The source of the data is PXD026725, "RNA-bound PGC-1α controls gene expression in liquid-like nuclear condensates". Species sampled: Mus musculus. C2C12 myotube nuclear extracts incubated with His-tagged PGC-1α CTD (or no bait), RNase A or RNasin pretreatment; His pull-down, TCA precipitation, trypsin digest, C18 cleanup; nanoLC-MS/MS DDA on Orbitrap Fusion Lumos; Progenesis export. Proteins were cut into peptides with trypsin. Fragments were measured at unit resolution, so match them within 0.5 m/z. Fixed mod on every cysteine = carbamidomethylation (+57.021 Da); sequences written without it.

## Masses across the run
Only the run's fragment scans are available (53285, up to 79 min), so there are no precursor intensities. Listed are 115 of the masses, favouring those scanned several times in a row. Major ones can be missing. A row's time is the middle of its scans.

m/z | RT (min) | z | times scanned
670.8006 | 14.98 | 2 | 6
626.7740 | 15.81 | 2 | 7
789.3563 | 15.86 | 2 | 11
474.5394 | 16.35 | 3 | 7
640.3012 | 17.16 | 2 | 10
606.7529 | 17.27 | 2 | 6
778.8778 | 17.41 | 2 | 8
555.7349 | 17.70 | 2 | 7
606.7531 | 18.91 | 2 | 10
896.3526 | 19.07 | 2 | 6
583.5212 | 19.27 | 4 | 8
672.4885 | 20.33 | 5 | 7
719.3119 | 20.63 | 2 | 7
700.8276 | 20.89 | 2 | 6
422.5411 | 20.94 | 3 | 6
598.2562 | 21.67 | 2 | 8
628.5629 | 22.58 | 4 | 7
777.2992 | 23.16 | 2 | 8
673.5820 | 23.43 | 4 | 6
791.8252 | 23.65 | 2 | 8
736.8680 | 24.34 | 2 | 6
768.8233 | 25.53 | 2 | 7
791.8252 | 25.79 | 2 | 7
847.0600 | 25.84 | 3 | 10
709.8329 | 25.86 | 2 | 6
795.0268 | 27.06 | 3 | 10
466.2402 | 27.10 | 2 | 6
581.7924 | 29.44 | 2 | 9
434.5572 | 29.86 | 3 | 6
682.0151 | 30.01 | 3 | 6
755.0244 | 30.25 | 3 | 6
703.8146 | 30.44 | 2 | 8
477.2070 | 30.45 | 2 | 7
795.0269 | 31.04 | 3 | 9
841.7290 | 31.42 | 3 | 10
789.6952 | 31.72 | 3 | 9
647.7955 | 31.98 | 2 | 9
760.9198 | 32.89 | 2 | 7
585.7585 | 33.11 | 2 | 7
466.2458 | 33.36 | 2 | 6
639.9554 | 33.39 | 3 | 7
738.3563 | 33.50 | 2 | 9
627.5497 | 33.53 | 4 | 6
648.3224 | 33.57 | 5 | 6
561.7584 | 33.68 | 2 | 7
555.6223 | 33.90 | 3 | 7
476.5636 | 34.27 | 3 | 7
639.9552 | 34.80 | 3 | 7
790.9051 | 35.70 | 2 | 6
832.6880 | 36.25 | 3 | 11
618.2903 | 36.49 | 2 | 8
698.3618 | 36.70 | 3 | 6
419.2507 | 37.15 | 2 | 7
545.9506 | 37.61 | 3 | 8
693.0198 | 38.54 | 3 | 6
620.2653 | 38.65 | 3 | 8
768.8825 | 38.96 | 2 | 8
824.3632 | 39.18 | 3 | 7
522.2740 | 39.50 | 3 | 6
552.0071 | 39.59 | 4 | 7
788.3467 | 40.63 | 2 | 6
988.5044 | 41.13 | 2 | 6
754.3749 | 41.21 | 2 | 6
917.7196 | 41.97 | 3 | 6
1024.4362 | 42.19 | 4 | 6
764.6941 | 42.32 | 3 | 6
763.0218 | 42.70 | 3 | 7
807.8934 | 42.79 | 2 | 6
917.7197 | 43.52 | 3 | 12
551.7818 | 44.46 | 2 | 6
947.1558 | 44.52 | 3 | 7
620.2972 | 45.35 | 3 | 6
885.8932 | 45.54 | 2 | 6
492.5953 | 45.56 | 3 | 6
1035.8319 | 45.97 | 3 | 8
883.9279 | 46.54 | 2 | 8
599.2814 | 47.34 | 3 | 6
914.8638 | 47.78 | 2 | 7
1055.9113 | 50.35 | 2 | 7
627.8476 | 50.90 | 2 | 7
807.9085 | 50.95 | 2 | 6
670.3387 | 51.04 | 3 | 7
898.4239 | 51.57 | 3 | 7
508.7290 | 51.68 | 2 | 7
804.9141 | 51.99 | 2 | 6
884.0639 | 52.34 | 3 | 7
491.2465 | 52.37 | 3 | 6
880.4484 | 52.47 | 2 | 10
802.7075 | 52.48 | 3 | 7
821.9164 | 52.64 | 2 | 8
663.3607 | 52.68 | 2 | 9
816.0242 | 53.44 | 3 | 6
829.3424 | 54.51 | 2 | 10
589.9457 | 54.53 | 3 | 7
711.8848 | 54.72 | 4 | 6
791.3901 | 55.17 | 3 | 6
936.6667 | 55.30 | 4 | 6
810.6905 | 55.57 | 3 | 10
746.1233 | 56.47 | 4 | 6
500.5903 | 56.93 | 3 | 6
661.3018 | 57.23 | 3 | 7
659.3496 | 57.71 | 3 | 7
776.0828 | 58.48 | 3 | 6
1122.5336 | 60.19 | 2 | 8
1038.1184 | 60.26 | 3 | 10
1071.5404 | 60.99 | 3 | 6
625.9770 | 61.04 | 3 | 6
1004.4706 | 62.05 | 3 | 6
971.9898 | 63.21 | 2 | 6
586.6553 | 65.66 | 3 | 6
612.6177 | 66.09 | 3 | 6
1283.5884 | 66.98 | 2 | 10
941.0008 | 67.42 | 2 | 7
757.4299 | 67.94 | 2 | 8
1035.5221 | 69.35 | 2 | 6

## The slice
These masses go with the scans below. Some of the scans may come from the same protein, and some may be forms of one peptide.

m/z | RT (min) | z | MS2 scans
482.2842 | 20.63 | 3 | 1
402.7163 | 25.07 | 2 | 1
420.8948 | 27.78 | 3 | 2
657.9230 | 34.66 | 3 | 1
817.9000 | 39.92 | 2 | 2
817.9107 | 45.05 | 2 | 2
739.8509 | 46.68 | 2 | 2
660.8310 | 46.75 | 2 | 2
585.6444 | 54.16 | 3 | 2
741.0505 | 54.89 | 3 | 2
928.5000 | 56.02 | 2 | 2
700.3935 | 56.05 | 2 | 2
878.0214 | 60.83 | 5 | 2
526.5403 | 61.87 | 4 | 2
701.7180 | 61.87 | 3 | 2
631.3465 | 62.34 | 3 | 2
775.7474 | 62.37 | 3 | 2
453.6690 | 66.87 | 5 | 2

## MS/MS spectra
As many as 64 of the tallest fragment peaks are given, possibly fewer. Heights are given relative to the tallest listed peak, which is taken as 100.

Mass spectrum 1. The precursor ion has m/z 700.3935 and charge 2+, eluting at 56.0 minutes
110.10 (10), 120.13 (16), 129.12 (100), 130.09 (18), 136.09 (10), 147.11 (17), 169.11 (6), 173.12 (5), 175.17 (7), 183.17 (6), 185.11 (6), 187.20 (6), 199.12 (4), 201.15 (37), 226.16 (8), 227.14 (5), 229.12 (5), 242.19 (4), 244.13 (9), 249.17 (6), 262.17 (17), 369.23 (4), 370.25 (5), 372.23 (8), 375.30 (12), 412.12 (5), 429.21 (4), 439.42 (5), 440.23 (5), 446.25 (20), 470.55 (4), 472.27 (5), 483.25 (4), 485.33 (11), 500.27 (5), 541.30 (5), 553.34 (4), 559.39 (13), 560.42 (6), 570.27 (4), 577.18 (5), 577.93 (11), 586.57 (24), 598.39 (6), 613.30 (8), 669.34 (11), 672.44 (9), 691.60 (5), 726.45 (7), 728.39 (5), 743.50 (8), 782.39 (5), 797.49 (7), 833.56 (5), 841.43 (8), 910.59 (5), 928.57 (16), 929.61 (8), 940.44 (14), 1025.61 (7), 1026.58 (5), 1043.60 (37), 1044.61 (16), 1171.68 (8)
First choice: EAQKETIKDLPK
ID confidence: high, 99%
Protein: TBC1 domain family member 9B (Tbc1d9b, Q5SVR0)
Annotated peaks: {"y1": 147.11, "y2": 244.13, "b2": 201.15, "b8": 928.57, "b9": 1043.60, "y1-H2O": 129.12, "y2-H2O": 226.16, "y7-NH3": 797.49, "b2-H2O": 183.17, "b4-H2O": 439.42, "b4-NH3": 440.23, "b6-H2O": 669.34, "b7-H2O": 782.39, "b8-H2O": 910.59, "b9-H2O": 1025.61, "a2": 173.12, "a4": 429.21, "prec-H2O++": 691.60, "b8 M+1": 929.61, "b9 M+1": 1044.61}

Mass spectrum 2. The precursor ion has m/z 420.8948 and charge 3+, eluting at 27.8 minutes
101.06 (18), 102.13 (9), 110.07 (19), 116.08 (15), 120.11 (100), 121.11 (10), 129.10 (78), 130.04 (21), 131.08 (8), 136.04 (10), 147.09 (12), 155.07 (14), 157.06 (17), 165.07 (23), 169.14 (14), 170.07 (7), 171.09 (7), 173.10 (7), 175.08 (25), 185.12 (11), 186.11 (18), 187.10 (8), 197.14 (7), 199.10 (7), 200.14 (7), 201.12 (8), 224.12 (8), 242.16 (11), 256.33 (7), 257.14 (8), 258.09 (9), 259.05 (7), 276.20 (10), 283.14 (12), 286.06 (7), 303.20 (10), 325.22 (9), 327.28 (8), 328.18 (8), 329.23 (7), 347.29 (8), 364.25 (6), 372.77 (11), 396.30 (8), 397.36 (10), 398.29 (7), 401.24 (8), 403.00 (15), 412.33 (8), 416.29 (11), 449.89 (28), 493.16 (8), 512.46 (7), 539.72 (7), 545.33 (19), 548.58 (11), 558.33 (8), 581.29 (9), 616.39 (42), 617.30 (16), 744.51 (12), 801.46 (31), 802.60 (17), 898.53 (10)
First choice: FQSPGKAEIQR
ID confidence: high, 99%
Protein: Cell surface hyaluronidase (Cemip2, Q5FWI3)
Annotated peaks: {"y1": 175.08, "y2": 303.20, "y3": 416.29, "y4": 545.33, "y5": 616.39, "y6": 744.51, "y6++": 372.77, "y7": 801.46, "y7++": 401.24, "y8": 898.53, "y8++": 449.89, "y9++": 493.16, "b2": 276.20, "immonium F": 120.11, "y5 M+1": 617.30, "y7 M+1": 802.60}

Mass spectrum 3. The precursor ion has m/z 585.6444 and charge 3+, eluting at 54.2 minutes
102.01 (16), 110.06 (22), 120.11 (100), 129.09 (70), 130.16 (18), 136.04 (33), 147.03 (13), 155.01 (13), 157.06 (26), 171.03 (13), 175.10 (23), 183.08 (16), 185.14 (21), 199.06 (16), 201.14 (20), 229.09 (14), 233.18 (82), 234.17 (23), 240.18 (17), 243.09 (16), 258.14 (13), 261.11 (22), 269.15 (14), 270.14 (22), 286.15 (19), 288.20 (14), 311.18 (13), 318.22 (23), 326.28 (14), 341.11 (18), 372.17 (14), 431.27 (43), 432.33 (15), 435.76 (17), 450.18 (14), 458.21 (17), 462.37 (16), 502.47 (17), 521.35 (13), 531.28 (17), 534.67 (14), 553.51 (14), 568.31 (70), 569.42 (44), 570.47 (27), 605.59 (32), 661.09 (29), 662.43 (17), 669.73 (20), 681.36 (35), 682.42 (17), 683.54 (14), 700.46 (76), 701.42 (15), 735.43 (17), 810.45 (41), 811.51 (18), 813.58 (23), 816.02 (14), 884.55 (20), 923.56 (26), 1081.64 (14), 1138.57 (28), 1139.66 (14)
First choice: FIGVEAGGTLELHGAQR
ID confidence: high, 99%
Protein: Cell surface hyaluronidase (Cemip2, Q5FWI3)
Annotated peaks: {"y1": 175.10, "y4": 431.27, "y5": 568.31, "y6": 681.36, "y7": 810.45, "y8": 923.56, "y8++": 462.37, "y10": 1081.64, "y11": 1138.57, "y12++": 605.59, "y13++": 669.73, "b2": 261.11, "b3": 318.22, "y2-NH3": 286.15, "a2": 233.18, "immonium H": 110.06, "immonium F": 120.11, "y4 M+1": 432.33, "y6 M+1": 682.42, "y7 M+1": 811.51, "y11 M+1": 1139.66}

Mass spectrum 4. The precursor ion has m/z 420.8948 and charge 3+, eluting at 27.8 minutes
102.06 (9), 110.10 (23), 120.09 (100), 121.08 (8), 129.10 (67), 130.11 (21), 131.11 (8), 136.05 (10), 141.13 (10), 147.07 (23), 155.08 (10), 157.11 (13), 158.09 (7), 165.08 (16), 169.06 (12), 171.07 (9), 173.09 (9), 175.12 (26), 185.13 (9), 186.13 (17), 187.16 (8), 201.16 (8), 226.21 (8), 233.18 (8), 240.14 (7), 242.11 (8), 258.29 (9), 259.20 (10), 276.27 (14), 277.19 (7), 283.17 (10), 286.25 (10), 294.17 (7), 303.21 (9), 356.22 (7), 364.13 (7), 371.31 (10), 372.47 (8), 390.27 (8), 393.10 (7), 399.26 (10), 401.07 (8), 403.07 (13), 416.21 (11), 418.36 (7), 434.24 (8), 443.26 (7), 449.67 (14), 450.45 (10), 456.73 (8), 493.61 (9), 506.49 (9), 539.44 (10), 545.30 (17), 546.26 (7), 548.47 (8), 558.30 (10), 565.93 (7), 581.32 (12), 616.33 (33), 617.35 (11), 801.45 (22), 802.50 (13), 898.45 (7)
Same precursor as scan 2 and at about the same time. Shared peaks include scan 2's y2, y3, y4, y5, y7, y8, y8++ and y9++.
First choice: FQSPGKAEIQR
ID confidence: high, 99%
Protein: Cell surface hyaluronidase (Cemip2, Q5FWI3)
Annotated peaks: {"y1": 175.12, "y2": 303.21, "y3": 416.21, "y4": 545.30, "y5": 616.33, "y7": 801.45, "y8": 898.45, "y8++": 449.67, "y9++": 493.61, "b2": 276.27, "y1-H2O": 157.11, "y3-NH3": 399.26, "y10-H2O++": 548.47, "b4-NH3": 443.26, "b5++ or b2-NH3": 259.20, "immonium F": 120.09, "y4 M+1": 546.26, "y5 M+1": 617.35, "y7 M+1": 802.50}

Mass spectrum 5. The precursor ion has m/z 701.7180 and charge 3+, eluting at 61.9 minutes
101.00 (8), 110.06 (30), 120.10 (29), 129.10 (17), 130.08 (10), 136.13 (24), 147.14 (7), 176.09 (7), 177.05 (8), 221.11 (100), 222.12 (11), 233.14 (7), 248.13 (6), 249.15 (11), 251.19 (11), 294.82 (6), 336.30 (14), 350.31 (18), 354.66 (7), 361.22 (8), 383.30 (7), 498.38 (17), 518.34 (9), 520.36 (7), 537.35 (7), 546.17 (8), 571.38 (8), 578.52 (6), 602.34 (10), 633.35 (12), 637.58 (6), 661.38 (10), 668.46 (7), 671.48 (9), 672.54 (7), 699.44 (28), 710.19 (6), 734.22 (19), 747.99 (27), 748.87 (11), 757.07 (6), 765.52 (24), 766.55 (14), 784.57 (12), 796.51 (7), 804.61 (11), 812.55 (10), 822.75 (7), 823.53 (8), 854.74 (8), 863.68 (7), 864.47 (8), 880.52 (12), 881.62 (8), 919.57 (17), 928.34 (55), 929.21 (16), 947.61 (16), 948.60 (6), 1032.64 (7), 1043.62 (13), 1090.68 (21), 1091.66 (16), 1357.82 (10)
First choice: TFPIRGFQIYDGPIHLTK
ID confidence: high, 99%
Protein: Cell surface hyaluronidase (Cemip2, Q5FWI3)
Annotated peaks: {"y1": 147.14, "y2": 248.13, "y3": 361.22, "y4": 498.38, "y7": 765.52, "y7++": 383.30, "y8": 880.52, "y9": 1043.62, "y16++": 928.34, "b2": 249.15, "b8": 947.61, "y1-H2O": 129.10, "a2": 221.11, "immonium H": 110.06, "immonium F": 120.10, "immonium Y": 136.13, "y7 M+1": 766.55, "y8 M+1": 881.62, "b8 M+1": 948.60}

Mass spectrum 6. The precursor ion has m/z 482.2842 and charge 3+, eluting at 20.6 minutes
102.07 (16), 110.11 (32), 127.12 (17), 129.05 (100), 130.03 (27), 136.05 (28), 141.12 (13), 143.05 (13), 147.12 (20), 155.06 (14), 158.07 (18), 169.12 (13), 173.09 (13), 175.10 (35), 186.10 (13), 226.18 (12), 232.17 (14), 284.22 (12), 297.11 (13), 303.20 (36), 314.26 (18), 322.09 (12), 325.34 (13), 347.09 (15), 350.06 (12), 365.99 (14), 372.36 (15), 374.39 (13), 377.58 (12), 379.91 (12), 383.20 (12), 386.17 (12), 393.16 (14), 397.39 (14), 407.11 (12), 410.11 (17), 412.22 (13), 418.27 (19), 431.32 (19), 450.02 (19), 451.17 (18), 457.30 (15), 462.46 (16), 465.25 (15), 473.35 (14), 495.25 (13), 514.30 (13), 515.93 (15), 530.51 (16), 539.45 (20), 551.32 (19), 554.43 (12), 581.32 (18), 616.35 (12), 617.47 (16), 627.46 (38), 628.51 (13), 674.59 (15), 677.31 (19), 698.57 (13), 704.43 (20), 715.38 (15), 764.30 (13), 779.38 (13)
First choice: AKPAPGPGAAPVAGKR
ID confidence: high, 99%
Protein: U3 small nucleolar RNA-interacting protein 2 (Rrp9, Q91WM3)
Annotated peaks: {"y1": 175.10, "y2": 303.20, "y4": 431.32, "y5": 530.51, "y6": 627.46, "y7": 698.57, "y10++": 462.46, "y12++": 539.45, "b3": 297.11, "b5": 465.25, "b9++": 374.39, "b10++": 410.11, "y6 M+1": 628.51}

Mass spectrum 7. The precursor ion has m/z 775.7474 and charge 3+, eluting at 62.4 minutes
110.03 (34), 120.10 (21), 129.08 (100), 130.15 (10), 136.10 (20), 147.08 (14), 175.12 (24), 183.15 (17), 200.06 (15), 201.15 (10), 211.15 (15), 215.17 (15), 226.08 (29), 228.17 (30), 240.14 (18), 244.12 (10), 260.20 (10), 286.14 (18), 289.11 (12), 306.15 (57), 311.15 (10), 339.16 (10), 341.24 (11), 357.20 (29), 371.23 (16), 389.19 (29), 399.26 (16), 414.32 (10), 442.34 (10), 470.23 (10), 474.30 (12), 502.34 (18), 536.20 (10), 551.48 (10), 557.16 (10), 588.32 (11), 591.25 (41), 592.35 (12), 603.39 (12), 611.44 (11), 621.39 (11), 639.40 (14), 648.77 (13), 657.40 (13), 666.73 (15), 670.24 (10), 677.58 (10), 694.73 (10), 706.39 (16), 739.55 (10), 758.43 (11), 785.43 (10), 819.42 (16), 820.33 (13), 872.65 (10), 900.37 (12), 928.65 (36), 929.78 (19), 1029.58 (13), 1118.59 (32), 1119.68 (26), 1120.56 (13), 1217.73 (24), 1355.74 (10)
First choice: VKEIPQYLHVGEIIDGIDMR
ID confidence: high, 99%
Protein: Cell surface hyaluronidase (Cemip2, Q5FWI3)
Annotated peaks: {"y1": 175.12, "y2": 306.15, "y5": 591.25, "y6": 706.39, "y7": 819.42, "y10": 1118.59, "y11": 1217.73, "y16++": 928.65, "b2": 228.17, "b3": 357.20, "b4": 470.23, "y2-NH3": 289.11, "b3-H2O": 339.16, "a4": 442.34, "b2-NH3 or y3++": 211.15, "immonium H": 110.03, "immonium Y": 136.10, "y5 M+1": 592.35, "y10 M+1": 1119.68}

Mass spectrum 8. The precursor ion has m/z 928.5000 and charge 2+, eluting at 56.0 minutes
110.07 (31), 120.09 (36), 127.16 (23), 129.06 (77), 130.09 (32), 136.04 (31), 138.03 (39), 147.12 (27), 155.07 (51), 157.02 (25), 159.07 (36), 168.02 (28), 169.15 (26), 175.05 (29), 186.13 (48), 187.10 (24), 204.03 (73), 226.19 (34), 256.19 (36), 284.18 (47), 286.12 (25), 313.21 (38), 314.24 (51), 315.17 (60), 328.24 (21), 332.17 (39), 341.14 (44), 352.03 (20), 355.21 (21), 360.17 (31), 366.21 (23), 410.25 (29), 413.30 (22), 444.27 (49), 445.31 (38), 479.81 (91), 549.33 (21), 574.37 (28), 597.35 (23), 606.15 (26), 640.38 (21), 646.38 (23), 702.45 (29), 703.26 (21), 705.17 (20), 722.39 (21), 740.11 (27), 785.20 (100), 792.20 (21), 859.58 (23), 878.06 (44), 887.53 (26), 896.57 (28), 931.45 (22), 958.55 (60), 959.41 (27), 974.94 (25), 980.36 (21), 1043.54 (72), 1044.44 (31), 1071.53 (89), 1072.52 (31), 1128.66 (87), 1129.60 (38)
First choice: RQFAAQANAIGPWIQGK
ID confidence: high, 99%
Protein: Alpha-actinin-3 (Actn3, O88990)
Annotated peaks: {"y1": 147.12, "y2": 204.03, "y3": 332.17, "y7": 785.20, "b5": 574.37, "b6": 702.45, "b8": 887.53, "b9": 958.55, "b10": 1071.53, "b11": 1128.66, "y2-H2O": 186.13, "y3-H2O": 314.24, "a1 or y1-H2O": 129.06, "immonium F": 120.09, "immonium W": 159.07, "b9 M+1": 959.41, "b10 M+1": 1072.52, "b11 M+1": 1129.60}

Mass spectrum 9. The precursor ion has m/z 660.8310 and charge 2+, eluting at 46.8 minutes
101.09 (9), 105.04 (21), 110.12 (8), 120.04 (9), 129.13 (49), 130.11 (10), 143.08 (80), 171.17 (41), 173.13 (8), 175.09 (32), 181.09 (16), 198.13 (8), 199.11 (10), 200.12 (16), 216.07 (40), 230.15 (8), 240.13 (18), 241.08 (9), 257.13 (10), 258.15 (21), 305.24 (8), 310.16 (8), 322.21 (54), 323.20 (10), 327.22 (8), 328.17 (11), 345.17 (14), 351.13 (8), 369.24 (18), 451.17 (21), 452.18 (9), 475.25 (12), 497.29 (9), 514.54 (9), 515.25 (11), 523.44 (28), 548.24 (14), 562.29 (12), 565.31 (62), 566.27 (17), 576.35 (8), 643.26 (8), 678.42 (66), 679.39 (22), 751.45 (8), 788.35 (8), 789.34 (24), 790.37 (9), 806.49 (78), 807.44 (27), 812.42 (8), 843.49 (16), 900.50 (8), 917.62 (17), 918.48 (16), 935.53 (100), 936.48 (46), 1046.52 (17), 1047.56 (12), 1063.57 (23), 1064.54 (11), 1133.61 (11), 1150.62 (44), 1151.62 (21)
First choice: GLSQEQLNEFR
ID confidence: high, 99%
Protein: Alpha-actinin-3 (Actn3, O88990)
Annotated peaks: {"y1": 175.09, "y2": 322.21, "y3": 451.17, "y4": 565.31, "y5": 678.42, "y6": 806.49, "y7": 935.53, "y8": 1063.57, "y9": 1150.62, "b2": 171.17, "b3": 258.15, "b5": 515.25, "b6": 643.26, "y2-NH3": 305.24, "y8-NH3": 1046.52, "y9-NH3": 1133.61, "b3-H2O": 240.13, "b4-NH3": 369.24, "b5-H2O": 497.29, "a2": 143.08, "a3": 230.15, "immonium F": 120.04, "y3 M+1": 452.18, "y4 M+1": 566.27, "y5 M+1": 679.39, "y6 M+1": 807.44, "y7 M+1": 936.48, "y8-NH3 M+1": 1047.56, "y8 M+1": 1064.54, "y9 M+1": 1151.62}

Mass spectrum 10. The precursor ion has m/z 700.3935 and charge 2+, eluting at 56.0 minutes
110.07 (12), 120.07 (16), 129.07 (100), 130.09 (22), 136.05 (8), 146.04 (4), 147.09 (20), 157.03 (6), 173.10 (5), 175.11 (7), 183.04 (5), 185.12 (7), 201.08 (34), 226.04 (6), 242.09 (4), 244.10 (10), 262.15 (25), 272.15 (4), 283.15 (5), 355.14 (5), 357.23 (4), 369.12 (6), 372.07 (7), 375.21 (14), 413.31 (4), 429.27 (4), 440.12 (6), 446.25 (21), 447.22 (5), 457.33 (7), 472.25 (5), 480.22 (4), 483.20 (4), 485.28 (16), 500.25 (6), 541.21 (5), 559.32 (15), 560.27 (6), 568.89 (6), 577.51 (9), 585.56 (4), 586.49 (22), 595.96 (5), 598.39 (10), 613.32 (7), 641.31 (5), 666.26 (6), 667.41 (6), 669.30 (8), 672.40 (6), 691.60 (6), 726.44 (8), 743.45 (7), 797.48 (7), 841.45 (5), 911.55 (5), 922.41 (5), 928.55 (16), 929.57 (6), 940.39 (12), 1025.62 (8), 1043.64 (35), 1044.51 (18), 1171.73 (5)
The same precursor as scan 1 and at about the same time. Recurring here: scan 1's b2, b8, b9, y1 and y2.
First choice: EAQKETIKDLPK
ID confidence: fairly high, 95%
Protein: TBC1 domain family member 9B (Tbc1d9b, Q5SVR0)
Annotated peaks: {"y1": 147.09, "y2": 244.10, "y3": 357.23, "y4": 472.25, "b2": 201.08, "b4": 457.33, "b5": 586.49, "b8": 928.55, "b9": 1043.64, "y1-H2O": 129.07, "y7-NH3": 797.48, "b2-H2O": 183.04, "b4-NH3": 440.12, "b6-H2O": 669.30, "b8-NH3": 911.55, "b9-H2O": 1025.62, "a2": 173.10, "a4": 429.27, "prec-H2O++": 691.60, "b8 M+1": 929.57, "b9 M+1": 1044.51}

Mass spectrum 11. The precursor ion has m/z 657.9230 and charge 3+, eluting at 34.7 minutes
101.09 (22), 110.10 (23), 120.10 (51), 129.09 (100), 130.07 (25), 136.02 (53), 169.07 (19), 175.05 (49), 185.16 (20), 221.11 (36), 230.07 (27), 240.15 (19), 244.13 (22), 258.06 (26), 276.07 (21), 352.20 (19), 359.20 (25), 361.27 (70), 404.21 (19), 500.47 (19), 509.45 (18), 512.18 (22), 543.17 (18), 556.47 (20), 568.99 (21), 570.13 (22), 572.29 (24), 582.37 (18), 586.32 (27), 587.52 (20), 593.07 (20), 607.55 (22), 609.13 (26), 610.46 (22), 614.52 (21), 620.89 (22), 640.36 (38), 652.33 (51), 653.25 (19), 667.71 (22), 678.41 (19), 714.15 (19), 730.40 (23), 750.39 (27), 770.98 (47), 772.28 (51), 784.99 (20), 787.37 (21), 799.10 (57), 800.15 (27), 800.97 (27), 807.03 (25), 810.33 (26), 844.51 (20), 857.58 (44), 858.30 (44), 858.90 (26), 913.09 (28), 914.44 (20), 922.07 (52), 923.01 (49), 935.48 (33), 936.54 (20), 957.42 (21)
First choice: CDQPCATGFYGEGCGHR
ID confidence: high, 99%
Protein: Scavenger receptor class F member 2 (Scarf2, P59222)
Annotated peaks: {"y1": 175.05, "y3++": 185.16, "y5": 586.32, "y7": 772.28, "y8": 935.48, "y10++": 570.13, "y11++": 620.89, "y14++": 784.99, "b2": 276.07, "b3": 404.21, "y3-NH3": 352.20, "y4-NH3": 512.18, "b2-H2O": 258.06, "prec-H2O+++": 652.33, "immonium H": 110.10, "immonium F": 120.10, "immonium Y": 136.02, "y8 M+1": 936.54}

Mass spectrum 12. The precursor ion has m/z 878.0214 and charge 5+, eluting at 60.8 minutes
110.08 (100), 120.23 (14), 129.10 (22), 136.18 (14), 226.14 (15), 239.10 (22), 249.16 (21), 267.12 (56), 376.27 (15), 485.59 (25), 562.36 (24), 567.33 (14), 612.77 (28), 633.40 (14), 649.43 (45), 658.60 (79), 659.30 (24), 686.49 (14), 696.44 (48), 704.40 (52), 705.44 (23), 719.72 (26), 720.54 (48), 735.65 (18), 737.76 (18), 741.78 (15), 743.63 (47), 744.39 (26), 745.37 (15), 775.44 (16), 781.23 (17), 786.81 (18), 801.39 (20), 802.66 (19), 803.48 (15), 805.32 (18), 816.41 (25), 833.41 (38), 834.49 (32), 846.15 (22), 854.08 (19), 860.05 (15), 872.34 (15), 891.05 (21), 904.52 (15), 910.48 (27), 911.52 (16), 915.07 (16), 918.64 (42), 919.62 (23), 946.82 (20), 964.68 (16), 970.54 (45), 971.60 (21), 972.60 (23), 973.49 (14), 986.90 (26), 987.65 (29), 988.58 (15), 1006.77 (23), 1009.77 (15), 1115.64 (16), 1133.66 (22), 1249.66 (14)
First choice: HEAFESDLAAHQDRVEHIAALAQELNELDYHEAASVNSR
ID confidence: high, 99%
Protein: Alpha-actinin-3 (Actn3, O88990)
Annotated peaks: {"y3": 376.27, "y5": 562.36, "y6": 633.40, "y7": 704.40, "y8": 833.41, "y9": 970.54, "y10": 1133.66, "y10++": 567.33, "y19+++": 720.54, "b2": 267.12, "b7": 816.41, "b15++": 854.08, "b16++": 918.64, "b20+++": 743.63, "b2-H2O": 249.16, "a2": 239.10, "y20++ or y10-H2O": 1115.64, "immonium H": 110.08, "immonium F": 120.23, "immonium Y": 136.18, "y7 M+1": 705.44, "y9 M+1": 971.60}

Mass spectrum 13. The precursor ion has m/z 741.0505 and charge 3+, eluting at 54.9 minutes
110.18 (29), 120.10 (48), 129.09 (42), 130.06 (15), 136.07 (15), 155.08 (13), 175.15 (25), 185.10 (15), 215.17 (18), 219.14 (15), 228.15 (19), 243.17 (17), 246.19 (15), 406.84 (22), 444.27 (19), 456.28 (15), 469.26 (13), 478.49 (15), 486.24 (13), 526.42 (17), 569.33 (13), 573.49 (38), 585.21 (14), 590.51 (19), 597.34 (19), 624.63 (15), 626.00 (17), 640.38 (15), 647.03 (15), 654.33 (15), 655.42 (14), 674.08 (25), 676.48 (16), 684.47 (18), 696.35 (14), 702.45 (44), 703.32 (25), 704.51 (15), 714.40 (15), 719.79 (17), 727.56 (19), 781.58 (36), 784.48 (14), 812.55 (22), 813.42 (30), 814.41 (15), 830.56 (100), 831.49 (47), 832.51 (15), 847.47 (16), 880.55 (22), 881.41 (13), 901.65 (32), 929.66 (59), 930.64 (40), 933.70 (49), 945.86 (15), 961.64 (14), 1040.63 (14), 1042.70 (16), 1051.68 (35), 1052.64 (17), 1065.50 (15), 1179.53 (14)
First choice: FAGAHLGPEGQNLVQEEVVAR
ID confidence: high, 99%
Protein: tRNA-dihydrouridine(47) synthase [NAD(P)(+)]-like (Dus3l, Q91XI1)
Annotated peaks: {"y1": 175.15, "y2": 246.19, "y4": 444.27, "y5": 573.49, "y6": 702.45, "y7": 830.56, "y8": 929.66, "y9": 1042.70, "y14++": 784.48, "y17+++": 626.00, "b2": 219.14, "b6": 597.34, "b7": 654.33, "b9": 880.55, "b10++": 469.26, "b11": 1065.50, "b12": 1179.53, "b12++": 590.51, "b13++": 647.03, "b14++": 696.35, "y2-H2O": 228.15, "y6-H2O": 684.47, "y7-H2O": 812.55, "immonium H": 110.18, "immonium F": 120.10, "y6 M+1": 703.32, "y7 M+1": 831.49, "b9 M+1": 881.41, "y8 M+1": 930.64}

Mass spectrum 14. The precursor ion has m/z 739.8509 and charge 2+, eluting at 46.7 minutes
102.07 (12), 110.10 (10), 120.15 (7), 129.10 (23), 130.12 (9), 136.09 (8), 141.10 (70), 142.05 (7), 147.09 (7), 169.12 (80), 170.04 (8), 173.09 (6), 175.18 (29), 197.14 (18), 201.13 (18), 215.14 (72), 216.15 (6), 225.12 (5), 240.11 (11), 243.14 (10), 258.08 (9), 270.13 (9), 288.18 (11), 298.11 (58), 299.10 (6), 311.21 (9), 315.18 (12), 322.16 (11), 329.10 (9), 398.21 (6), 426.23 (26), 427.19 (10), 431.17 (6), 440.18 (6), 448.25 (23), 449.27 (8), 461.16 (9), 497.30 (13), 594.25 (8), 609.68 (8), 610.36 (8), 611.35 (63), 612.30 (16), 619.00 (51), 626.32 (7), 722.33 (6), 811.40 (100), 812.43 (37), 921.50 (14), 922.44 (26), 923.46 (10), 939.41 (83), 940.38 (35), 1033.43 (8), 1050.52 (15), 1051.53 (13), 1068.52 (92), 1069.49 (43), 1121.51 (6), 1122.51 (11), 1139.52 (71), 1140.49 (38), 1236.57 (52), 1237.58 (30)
First choice: ELPAEQAEYCIR
ID confidence: high, 99%
Protein: Alpha-actinin-3 (Actn3, O88990)
Annotated peaks: {"y1": 175.18, "y2": 288.18, "y3": 448.25, "y4": 611.35, "y6": 811.40, "y7": 939.41, "y8": 1068.52, "y9": 1139.52, "y10": 1236.57, "y10++": 619.00, "b2": 243.14, "y2-H2O": 270.13, "y3-NH3": 431.17, "y4-NH3": 594.25, "y7-H2O": 921.50, "y7-NH3": 922.44, "y8-H2O": 1050.52, "y9-H2O": 1121.51, "y9-NH3": 1122.51, "b2-H2O": 225.12, "b3-H2O": 322.16, "a1": 102.07, "a2": 215.14, "immonium Y": 136.09, "y3 M+1": 449.27, "y4 M+1": 612.30, "y6 M+1": 812.43, "y7-NH3 M+1": 923.46, "y7 M+1": 940.38, "y8-H2O M+1": 1051.53, "y8 M+1": 1069.49, "y9 M+1": 1140.49, "y10 M+1": 1237.58}

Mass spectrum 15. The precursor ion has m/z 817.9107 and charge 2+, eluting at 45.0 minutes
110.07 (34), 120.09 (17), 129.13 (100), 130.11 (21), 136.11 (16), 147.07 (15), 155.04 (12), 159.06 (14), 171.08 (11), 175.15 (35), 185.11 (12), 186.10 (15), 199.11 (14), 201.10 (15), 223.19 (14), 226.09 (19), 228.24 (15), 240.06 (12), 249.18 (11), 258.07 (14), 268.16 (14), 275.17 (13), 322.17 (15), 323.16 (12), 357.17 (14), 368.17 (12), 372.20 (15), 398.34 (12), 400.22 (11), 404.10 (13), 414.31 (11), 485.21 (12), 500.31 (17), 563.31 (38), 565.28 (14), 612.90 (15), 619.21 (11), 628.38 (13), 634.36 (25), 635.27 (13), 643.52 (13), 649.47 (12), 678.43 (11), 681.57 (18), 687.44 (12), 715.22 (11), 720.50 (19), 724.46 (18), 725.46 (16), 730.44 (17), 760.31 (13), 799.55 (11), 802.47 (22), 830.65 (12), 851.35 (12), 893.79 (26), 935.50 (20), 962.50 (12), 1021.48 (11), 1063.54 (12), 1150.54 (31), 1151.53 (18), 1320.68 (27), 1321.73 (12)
Compared with scan 9, the neutral mass is about 314.16 Da heavier. Recurring here: scan 9's y1, y2, y4, y5, y7, y8 and y9. Moved by the same mass: scan 9's b2 to 485.21 (b5 here).
First choice: DAKGLSQEQLNEFR
ID confidence: high, 99%
Protein: Alpha-actinin-3 (Actn3, O88990)
Annotated peaks: {"y1": 175.15, "y2": 322.17, "y4": 565.28, "y5": 678.43, "y7": 935.50, "y8": 1063.54, "y9": 1150.54, "y11": 1320.68, "b4": 372.20, "b5": 485.21, "a2": 159.06, "immonium F": 120.09, "y9 M+1": 1151.53, "y11 M+1": 1321.73}

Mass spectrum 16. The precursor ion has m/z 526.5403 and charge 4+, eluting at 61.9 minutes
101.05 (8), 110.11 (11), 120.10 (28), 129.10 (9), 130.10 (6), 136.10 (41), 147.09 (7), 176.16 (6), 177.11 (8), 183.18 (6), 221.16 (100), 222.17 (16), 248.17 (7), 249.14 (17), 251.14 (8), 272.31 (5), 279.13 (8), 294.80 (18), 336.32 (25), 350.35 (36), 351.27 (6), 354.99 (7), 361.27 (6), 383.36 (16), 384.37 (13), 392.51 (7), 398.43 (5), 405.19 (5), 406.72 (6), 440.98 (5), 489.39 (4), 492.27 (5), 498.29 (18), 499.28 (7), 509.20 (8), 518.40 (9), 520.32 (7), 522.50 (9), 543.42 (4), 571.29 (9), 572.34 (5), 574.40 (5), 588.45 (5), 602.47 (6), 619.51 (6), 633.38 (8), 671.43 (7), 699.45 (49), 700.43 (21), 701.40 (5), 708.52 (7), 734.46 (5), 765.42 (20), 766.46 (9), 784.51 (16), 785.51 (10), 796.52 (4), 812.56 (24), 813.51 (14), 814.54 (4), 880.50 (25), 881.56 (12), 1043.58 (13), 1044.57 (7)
The same neutral mass as scan 5, in a different charge state and at about the same time. Recurring here: that scan's y1, y2, y3, y4, y7, y7++, y8 and y9.
First choice: TFPIRGFQIYDGPIHLTK
ID confidence: high, 99%
Protein: Cell surface hyaluronidase (Cemip2, Q5FWI3)
Annotated peaks: {"y1": 147.09, "y2": 248.17, "y3": 361.27, "y4": 498.29, "y6": 708.52, "y7": 765.42, "y7++": 383.36, "y8": 880.50, "y9": 1043.58, "b2": 249.14, "y1-H2O": 129.10, "a2": 221.16, "immonium H": 110.11, "immonium F": 120.10, "immonium Y": 136.10, "y4 M+1": 499.28, "y7 M+1": 766.46, "y8 M+1": 881.56, "y9 M+1": 1044.57}

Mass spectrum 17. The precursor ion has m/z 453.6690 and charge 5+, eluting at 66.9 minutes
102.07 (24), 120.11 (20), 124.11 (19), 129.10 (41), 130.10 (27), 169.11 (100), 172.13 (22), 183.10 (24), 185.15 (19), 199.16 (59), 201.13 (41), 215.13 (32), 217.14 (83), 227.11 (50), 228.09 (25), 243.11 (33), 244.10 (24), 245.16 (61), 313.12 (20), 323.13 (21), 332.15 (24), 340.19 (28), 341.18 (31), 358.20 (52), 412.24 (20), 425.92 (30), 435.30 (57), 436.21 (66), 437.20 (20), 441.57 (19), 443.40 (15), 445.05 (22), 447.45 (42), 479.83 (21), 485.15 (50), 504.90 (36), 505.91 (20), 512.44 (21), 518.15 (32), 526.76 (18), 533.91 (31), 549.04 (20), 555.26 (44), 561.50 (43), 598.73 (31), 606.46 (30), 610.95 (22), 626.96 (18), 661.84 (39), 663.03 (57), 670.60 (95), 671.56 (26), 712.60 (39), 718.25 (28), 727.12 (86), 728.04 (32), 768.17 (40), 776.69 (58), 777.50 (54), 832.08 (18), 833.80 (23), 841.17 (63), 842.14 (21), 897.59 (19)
First choice: LMLLLEVISGERLPRPDKGK
ID confidence: high, 99%
Protein: Alpha-actinin-3 (Actn3, O88990)
Annotated peaks: {"y3": 332.15, "y11++": 626.96, "y12++": 670.60, "y13++": 727.12, "y13+++": 485.15, "y14++": 776.69, "y14+++": 518.15, "y15++": 841.17, "b2": 245.16, "b3": 358.20, "y1-H2O": 129.10, "b3-H2O": 340.19, "a2": 217.14, "y4 or y12+++": 447.45, "y10++ or y16+++": 598.73, "y16++ or a8": 897.59}

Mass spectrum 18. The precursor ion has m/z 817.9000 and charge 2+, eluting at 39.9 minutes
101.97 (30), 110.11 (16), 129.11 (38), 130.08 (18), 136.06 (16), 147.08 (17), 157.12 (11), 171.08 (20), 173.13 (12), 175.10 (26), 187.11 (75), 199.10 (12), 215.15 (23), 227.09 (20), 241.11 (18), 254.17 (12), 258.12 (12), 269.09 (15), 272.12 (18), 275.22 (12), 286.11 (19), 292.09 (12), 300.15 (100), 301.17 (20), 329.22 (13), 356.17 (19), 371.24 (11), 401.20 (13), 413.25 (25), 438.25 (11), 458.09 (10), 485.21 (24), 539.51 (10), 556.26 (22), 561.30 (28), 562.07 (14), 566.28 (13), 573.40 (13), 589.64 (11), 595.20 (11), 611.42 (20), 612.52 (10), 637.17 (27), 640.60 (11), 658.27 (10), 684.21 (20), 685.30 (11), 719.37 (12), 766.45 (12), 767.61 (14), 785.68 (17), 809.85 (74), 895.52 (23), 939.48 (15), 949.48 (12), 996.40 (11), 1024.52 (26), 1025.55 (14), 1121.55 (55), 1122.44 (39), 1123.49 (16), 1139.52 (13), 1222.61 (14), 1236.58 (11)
Relative to scan 14, this peptide measures about 156.10 Da heavier. Recurring here: scan 14's y1, y4, y7, y9 and y10.
First choice: RELPAEQAEYCIR
ID confidence: high, 98%
Protein: Alpha-actinin-3 (Actn3, O88990)
Annotated peaks: {"y1": 175.10, "y4": 611.42, "y7": 939.48, "y9": 1139.52, "y10": 1236.58, "b2": 286.11, "b8": 895.52, "b9": 1024.52, "y1-H2O": 157.12, "y9-H2O": 1121.55, "b2-NH3": 269.09, "a1": 129.11, "a2": 258.12, "a3": 371.24, "prec-NH3++": 809.85, "immonium Y": 136.06, "y4 M+1": 612.52, "b9 M+1": 1025.55, "y9-H2O M+1": 1122.44}

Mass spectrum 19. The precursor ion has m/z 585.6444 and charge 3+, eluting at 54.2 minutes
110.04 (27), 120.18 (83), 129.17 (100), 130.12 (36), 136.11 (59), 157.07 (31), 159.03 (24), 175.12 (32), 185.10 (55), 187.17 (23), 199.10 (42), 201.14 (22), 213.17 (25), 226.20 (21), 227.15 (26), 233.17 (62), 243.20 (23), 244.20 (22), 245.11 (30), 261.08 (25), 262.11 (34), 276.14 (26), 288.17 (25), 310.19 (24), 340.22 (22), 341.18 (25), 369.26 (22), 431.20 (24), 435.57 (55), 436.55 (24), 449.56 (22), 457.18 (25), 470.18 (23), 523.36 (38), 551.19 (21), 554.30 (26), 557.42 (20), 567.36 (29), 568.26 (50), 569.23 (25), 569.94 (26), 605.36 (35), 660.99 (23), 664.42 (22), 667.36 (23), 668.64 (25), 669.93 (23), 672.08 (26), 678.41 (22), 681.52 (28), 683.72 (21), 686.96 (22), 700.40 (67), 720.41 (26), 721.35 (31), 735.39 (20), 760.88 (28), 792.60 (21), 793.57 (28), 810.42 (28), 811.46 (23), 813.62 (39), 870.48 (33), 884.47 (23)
The same precursor as scan 3 and at about the same time. The peaks in common include scan 3's b2, y1, y4, y5, y6, y7, y12++ and y13++.
First choice: FIGVEAGGTLELHGAQR
ID confidence: high, 99%
Protein: Cell surface hyaluronidase (Cemip2, Q5FWI3)
Annotated peaks: {"y1": 175.12, "y4": 431.20, "y5": 568.26, "y6": 681.52, "y7": 810.42, "y11++": 569.94, "y12++": 605.36, "y13++": 669.93, "b2": 261.08, "y1-H2O": 157.07, "b2-H2O": 243.20, "a2": 233.17, "immonium H": 110.04, "immonium F": 120.18, "y5 M+1": 569.23}

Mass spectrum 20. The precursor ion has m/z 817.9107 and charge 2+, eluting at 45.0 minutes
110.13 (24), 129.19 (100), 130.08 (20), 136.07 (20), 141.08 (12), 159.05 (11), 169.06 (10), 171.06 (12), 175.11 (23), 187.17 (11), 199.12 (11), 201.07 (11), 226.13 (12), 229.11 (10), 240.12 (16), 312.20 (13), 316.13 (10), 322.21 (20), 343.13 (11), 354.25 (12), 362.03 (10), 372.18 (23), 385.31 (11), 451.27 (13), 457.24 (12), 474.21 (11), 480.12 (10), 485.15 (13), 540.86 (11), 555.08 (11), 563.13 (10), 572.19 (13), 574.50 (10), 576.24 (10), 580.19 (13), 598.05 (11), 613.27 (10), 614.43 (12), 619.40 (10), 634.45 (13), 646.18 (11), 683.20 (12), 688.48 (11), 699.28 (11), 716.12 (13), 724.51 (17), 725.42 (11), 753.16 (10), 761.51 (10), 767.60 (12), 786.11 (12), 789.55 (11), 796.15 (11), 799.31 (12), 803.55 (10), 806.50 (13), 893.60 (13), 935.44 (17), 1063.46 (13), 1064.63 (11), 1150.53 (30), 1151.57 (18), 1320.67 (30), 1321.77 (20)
The same precursor as scan 15 and at about the same time. The peaks in common include that scan's b4, b5, y1, y2, y7, y8, y9 and y11.
First choice: DAKGLSQEQLNEFR
ID confidence: high, 99%
Protein: Alpha-actinin-3 (Actn3, O88990)
Annotated peaks: {"y1": 175.11, "y2": 322.21, "y3": 451.27, "y6": 806.50, "y7": 935.44, "y8": 1063.46, "y9": 1150.53, "y11": 1320.67, "b2": 187.17, "b4": 372.18, "b5": 485.15, "b6": 572.19, "b2-H2O": 169.06, "b4-H2O": 354.25, "a2": 159.05, "a5": 457.24, "y8 M+1": 1064.63, "y9 M+1": 1151.57, "y11 M+1": 1321.77}

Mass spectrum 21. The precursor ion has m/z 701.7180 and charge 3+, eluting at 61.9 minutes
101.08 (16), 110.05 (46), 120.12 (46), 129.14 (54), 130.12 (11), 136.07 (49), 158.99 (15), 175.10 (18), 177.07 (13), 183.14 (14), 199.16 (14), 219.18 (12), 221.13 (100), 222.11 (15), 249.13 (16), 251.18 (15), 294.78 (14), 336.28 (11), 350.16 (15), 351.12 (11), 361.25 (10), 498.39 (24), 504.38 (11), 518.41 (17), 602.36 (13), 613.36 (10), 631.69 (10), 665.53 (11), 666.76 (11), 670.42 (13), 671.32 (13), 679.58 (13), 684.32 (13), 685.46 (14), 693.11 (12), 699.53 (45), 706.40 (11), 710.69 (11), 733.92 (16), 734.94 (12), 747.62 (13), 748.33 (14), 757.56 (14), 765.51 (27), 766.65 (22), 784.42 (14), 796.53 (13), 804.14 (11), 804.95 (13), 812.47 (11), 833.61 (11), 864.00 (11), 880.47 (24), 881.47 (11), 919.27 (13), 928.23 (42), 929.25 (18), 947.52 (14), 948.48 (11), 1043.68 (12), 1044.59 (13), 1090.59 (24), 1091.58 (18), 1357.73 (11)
The same precursor as scan 5 and at about the same time. The peaks in common include scan 5's b2, b8, y3, y4, y7, y8, y9 and y16++.
First choice: TFPIRGFQIYDGPIHLTK
ID confidence: high, 99%
Protein: Cell surface hyaluronidase (Cemip2, Q5FWI3)
Annotated peaks: {"y3": 361.25, "y4": 498.39, "y7": 765.51, "y8": 880.47, "y9": 1043.68, "y16++": 928.23, "b2": 249.13, "b8": 947.52, "y1-H2O": 129.14, "a2": 221.13, "immonium H": 110.05, "immonium F": 120.12, "immonium Y": 136.07, "y8 M+1": 881.47, "b8 M+1": 948.48}

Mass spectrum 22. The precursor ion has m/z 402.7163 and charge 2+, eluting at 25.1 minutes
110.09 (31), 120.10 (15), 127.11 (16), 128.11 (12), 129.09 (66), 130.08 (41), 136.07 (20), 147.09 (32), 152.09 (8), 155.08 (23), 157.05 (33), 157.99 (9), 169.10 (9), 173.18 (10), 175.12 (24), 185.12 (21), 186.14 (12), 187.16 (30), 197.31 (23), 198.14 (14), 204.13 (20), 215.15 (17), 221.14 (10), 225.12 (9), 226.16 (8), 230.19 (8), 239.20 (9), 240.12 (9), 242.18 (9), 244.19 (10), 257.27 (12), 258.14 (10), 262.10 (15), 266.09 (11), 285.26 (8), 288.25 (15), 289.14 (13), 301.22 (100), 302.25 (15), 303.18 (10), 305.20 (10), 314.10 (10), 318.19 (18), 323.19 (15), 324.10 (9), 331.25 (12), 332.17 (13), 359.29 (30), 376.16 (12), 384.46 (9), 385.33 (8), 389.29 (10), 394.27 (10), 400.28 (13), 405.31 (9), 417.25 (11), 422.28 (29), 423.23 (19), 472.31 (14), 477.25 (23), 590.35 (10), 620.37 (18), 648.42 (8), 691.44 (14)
First choice: SPGYVPGK
ID confidence: high, 99%
Protein: Cell surface hyaluronidase (Cemip2, Q5FWI3)
Annotated peaks: {"y1": 147.09, "y2": 204.13, "y3": 301.22, "y4": 400.28, "y6": 620.37, "b2": 185.12, "b3": 242.18, "y1-H2O": 129.09, "y2-NH3": 187.16, "a2": 157.05, "immonium Y": 136.07}

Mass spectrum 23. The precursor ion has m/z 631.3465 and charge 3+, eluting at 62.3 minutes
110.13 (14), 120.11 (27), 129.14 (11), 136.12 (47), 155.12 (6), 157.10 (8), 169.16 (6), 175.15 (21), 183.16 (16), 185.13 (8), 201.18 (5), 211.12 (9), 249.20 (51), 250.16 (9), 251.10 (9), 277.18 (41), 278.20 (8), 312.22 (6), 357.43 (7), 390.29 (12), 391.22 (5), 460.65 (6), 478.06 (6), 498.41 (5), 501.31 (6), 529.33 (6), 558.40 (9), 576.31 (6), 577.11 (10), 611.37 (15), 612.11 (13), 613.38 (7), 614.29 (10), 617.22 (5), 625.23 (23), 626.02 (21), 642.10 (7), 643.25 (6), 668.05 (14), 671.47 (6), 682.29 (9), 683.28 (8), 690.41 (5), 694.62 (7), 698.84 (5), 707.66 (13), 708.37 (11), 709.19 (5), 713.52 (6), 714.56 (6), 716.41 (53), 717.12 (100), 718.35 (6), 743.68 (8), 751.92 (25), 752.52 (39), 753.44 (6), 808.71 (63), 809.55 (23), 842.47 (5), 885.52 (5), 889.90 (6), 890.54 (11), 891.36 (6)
First choice: LYLAPLTTCGNLPFRR
ID confidence: fairly high, 95%
Protein: tRNA-dihydrouridine(47) synthase [NAD(P)(+)]-like (Dus3l, Q91XI1)
Annotated peaks: {"y1": 175.15, "y10++": 611.37, "y11++": 668.05, "y12++": 716.41, "y13++": 751.92, "y14++": 808.71, "y15++": 889.90, "b2": 277.18, "b3": 390.29, "b5": 558.40, "y7-NH3": 842.47, "a2": 249.20, "immonium F": 120.11, "immonium Y": 136.12}

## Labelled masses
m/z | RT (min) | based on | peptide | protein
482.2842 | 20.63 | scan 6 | AKPAPGPGAAPVAGKR | Rrp9
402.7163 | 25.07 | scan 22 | SPGYVPGK | Cemip2
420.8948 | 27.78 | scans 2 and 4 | FQSPGKAEIQR | Cemip2
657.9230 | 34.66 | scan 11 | CDQPCATGFYGEGCGHR | Scarf2
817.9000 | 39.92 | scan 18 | RELPAEQAEYCIR | Actn3
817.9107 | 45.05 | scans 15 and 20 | DAKGLSQEQLNEFR | Actn3
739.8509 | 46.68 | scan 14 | ELPAEQAEYCIR | Actn3
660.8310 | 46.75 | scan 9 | GLSQEQLNEFR | Actn3
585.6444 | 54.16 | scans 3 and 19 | FIGVEAGGTLELHGAQR | Cemip2
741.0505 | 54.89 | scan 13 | FAGAHLGPEGQNLVQEEVVAR | Dus3l
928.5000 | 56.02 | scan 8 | RQFAAQANAIGPWIQGK | Actn3
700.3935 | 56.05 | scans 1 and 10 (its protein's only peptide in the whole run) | EAQKETIKDLPK | Tbc1d9b (rests on one peptide)
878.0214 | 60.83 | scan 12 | HEAFESDLAAHQDRVEHIAALAQELNELDYHEAASVNSR | Actn3
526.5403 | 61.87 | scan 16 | TFPIRGFQIYDGPIHLTK | Cemip2
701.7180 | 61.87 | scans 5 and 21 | TFPIRGFQIYDGPIHLTK | Cemip2
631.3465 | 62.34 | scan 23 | LYLAPLTTCGNLPFRR | Dus3l
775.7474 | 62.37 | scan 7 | VKEIPQYLHVGEIIDGIDMR | Cemip2
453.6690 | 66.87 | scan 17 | LMLLLEVISGERLPRPDKGK | Actn3

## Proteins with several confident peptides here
- Scans 2, 3, 4, 5, 7, 16, 19, 21 and 22: 5 peptides of Cell surface hyaluronidase (Cemip2, Q5FWI3). These scans cover residues 24-31, 221-237, 463-482, 865-882 and 1215-1225 of its 1383 residues.
- Scans 8, 9, 12, 14, 15, 17, 18 and 20: 7 peptides of Alpha-actinin-3 (Actn3, O88990). These scans cover residues 78-97, 450-488, 646-662, 752-765 and 858-870 of its 900 residues.
- Scans 13 and 23: 2 peptides of tRNA-dihydrouridine(47) synthase [NAD(P)(+)]-like (Dus3l, Q91XI1). These scans cover residues 168-188 and 294-309 of its 637 residues.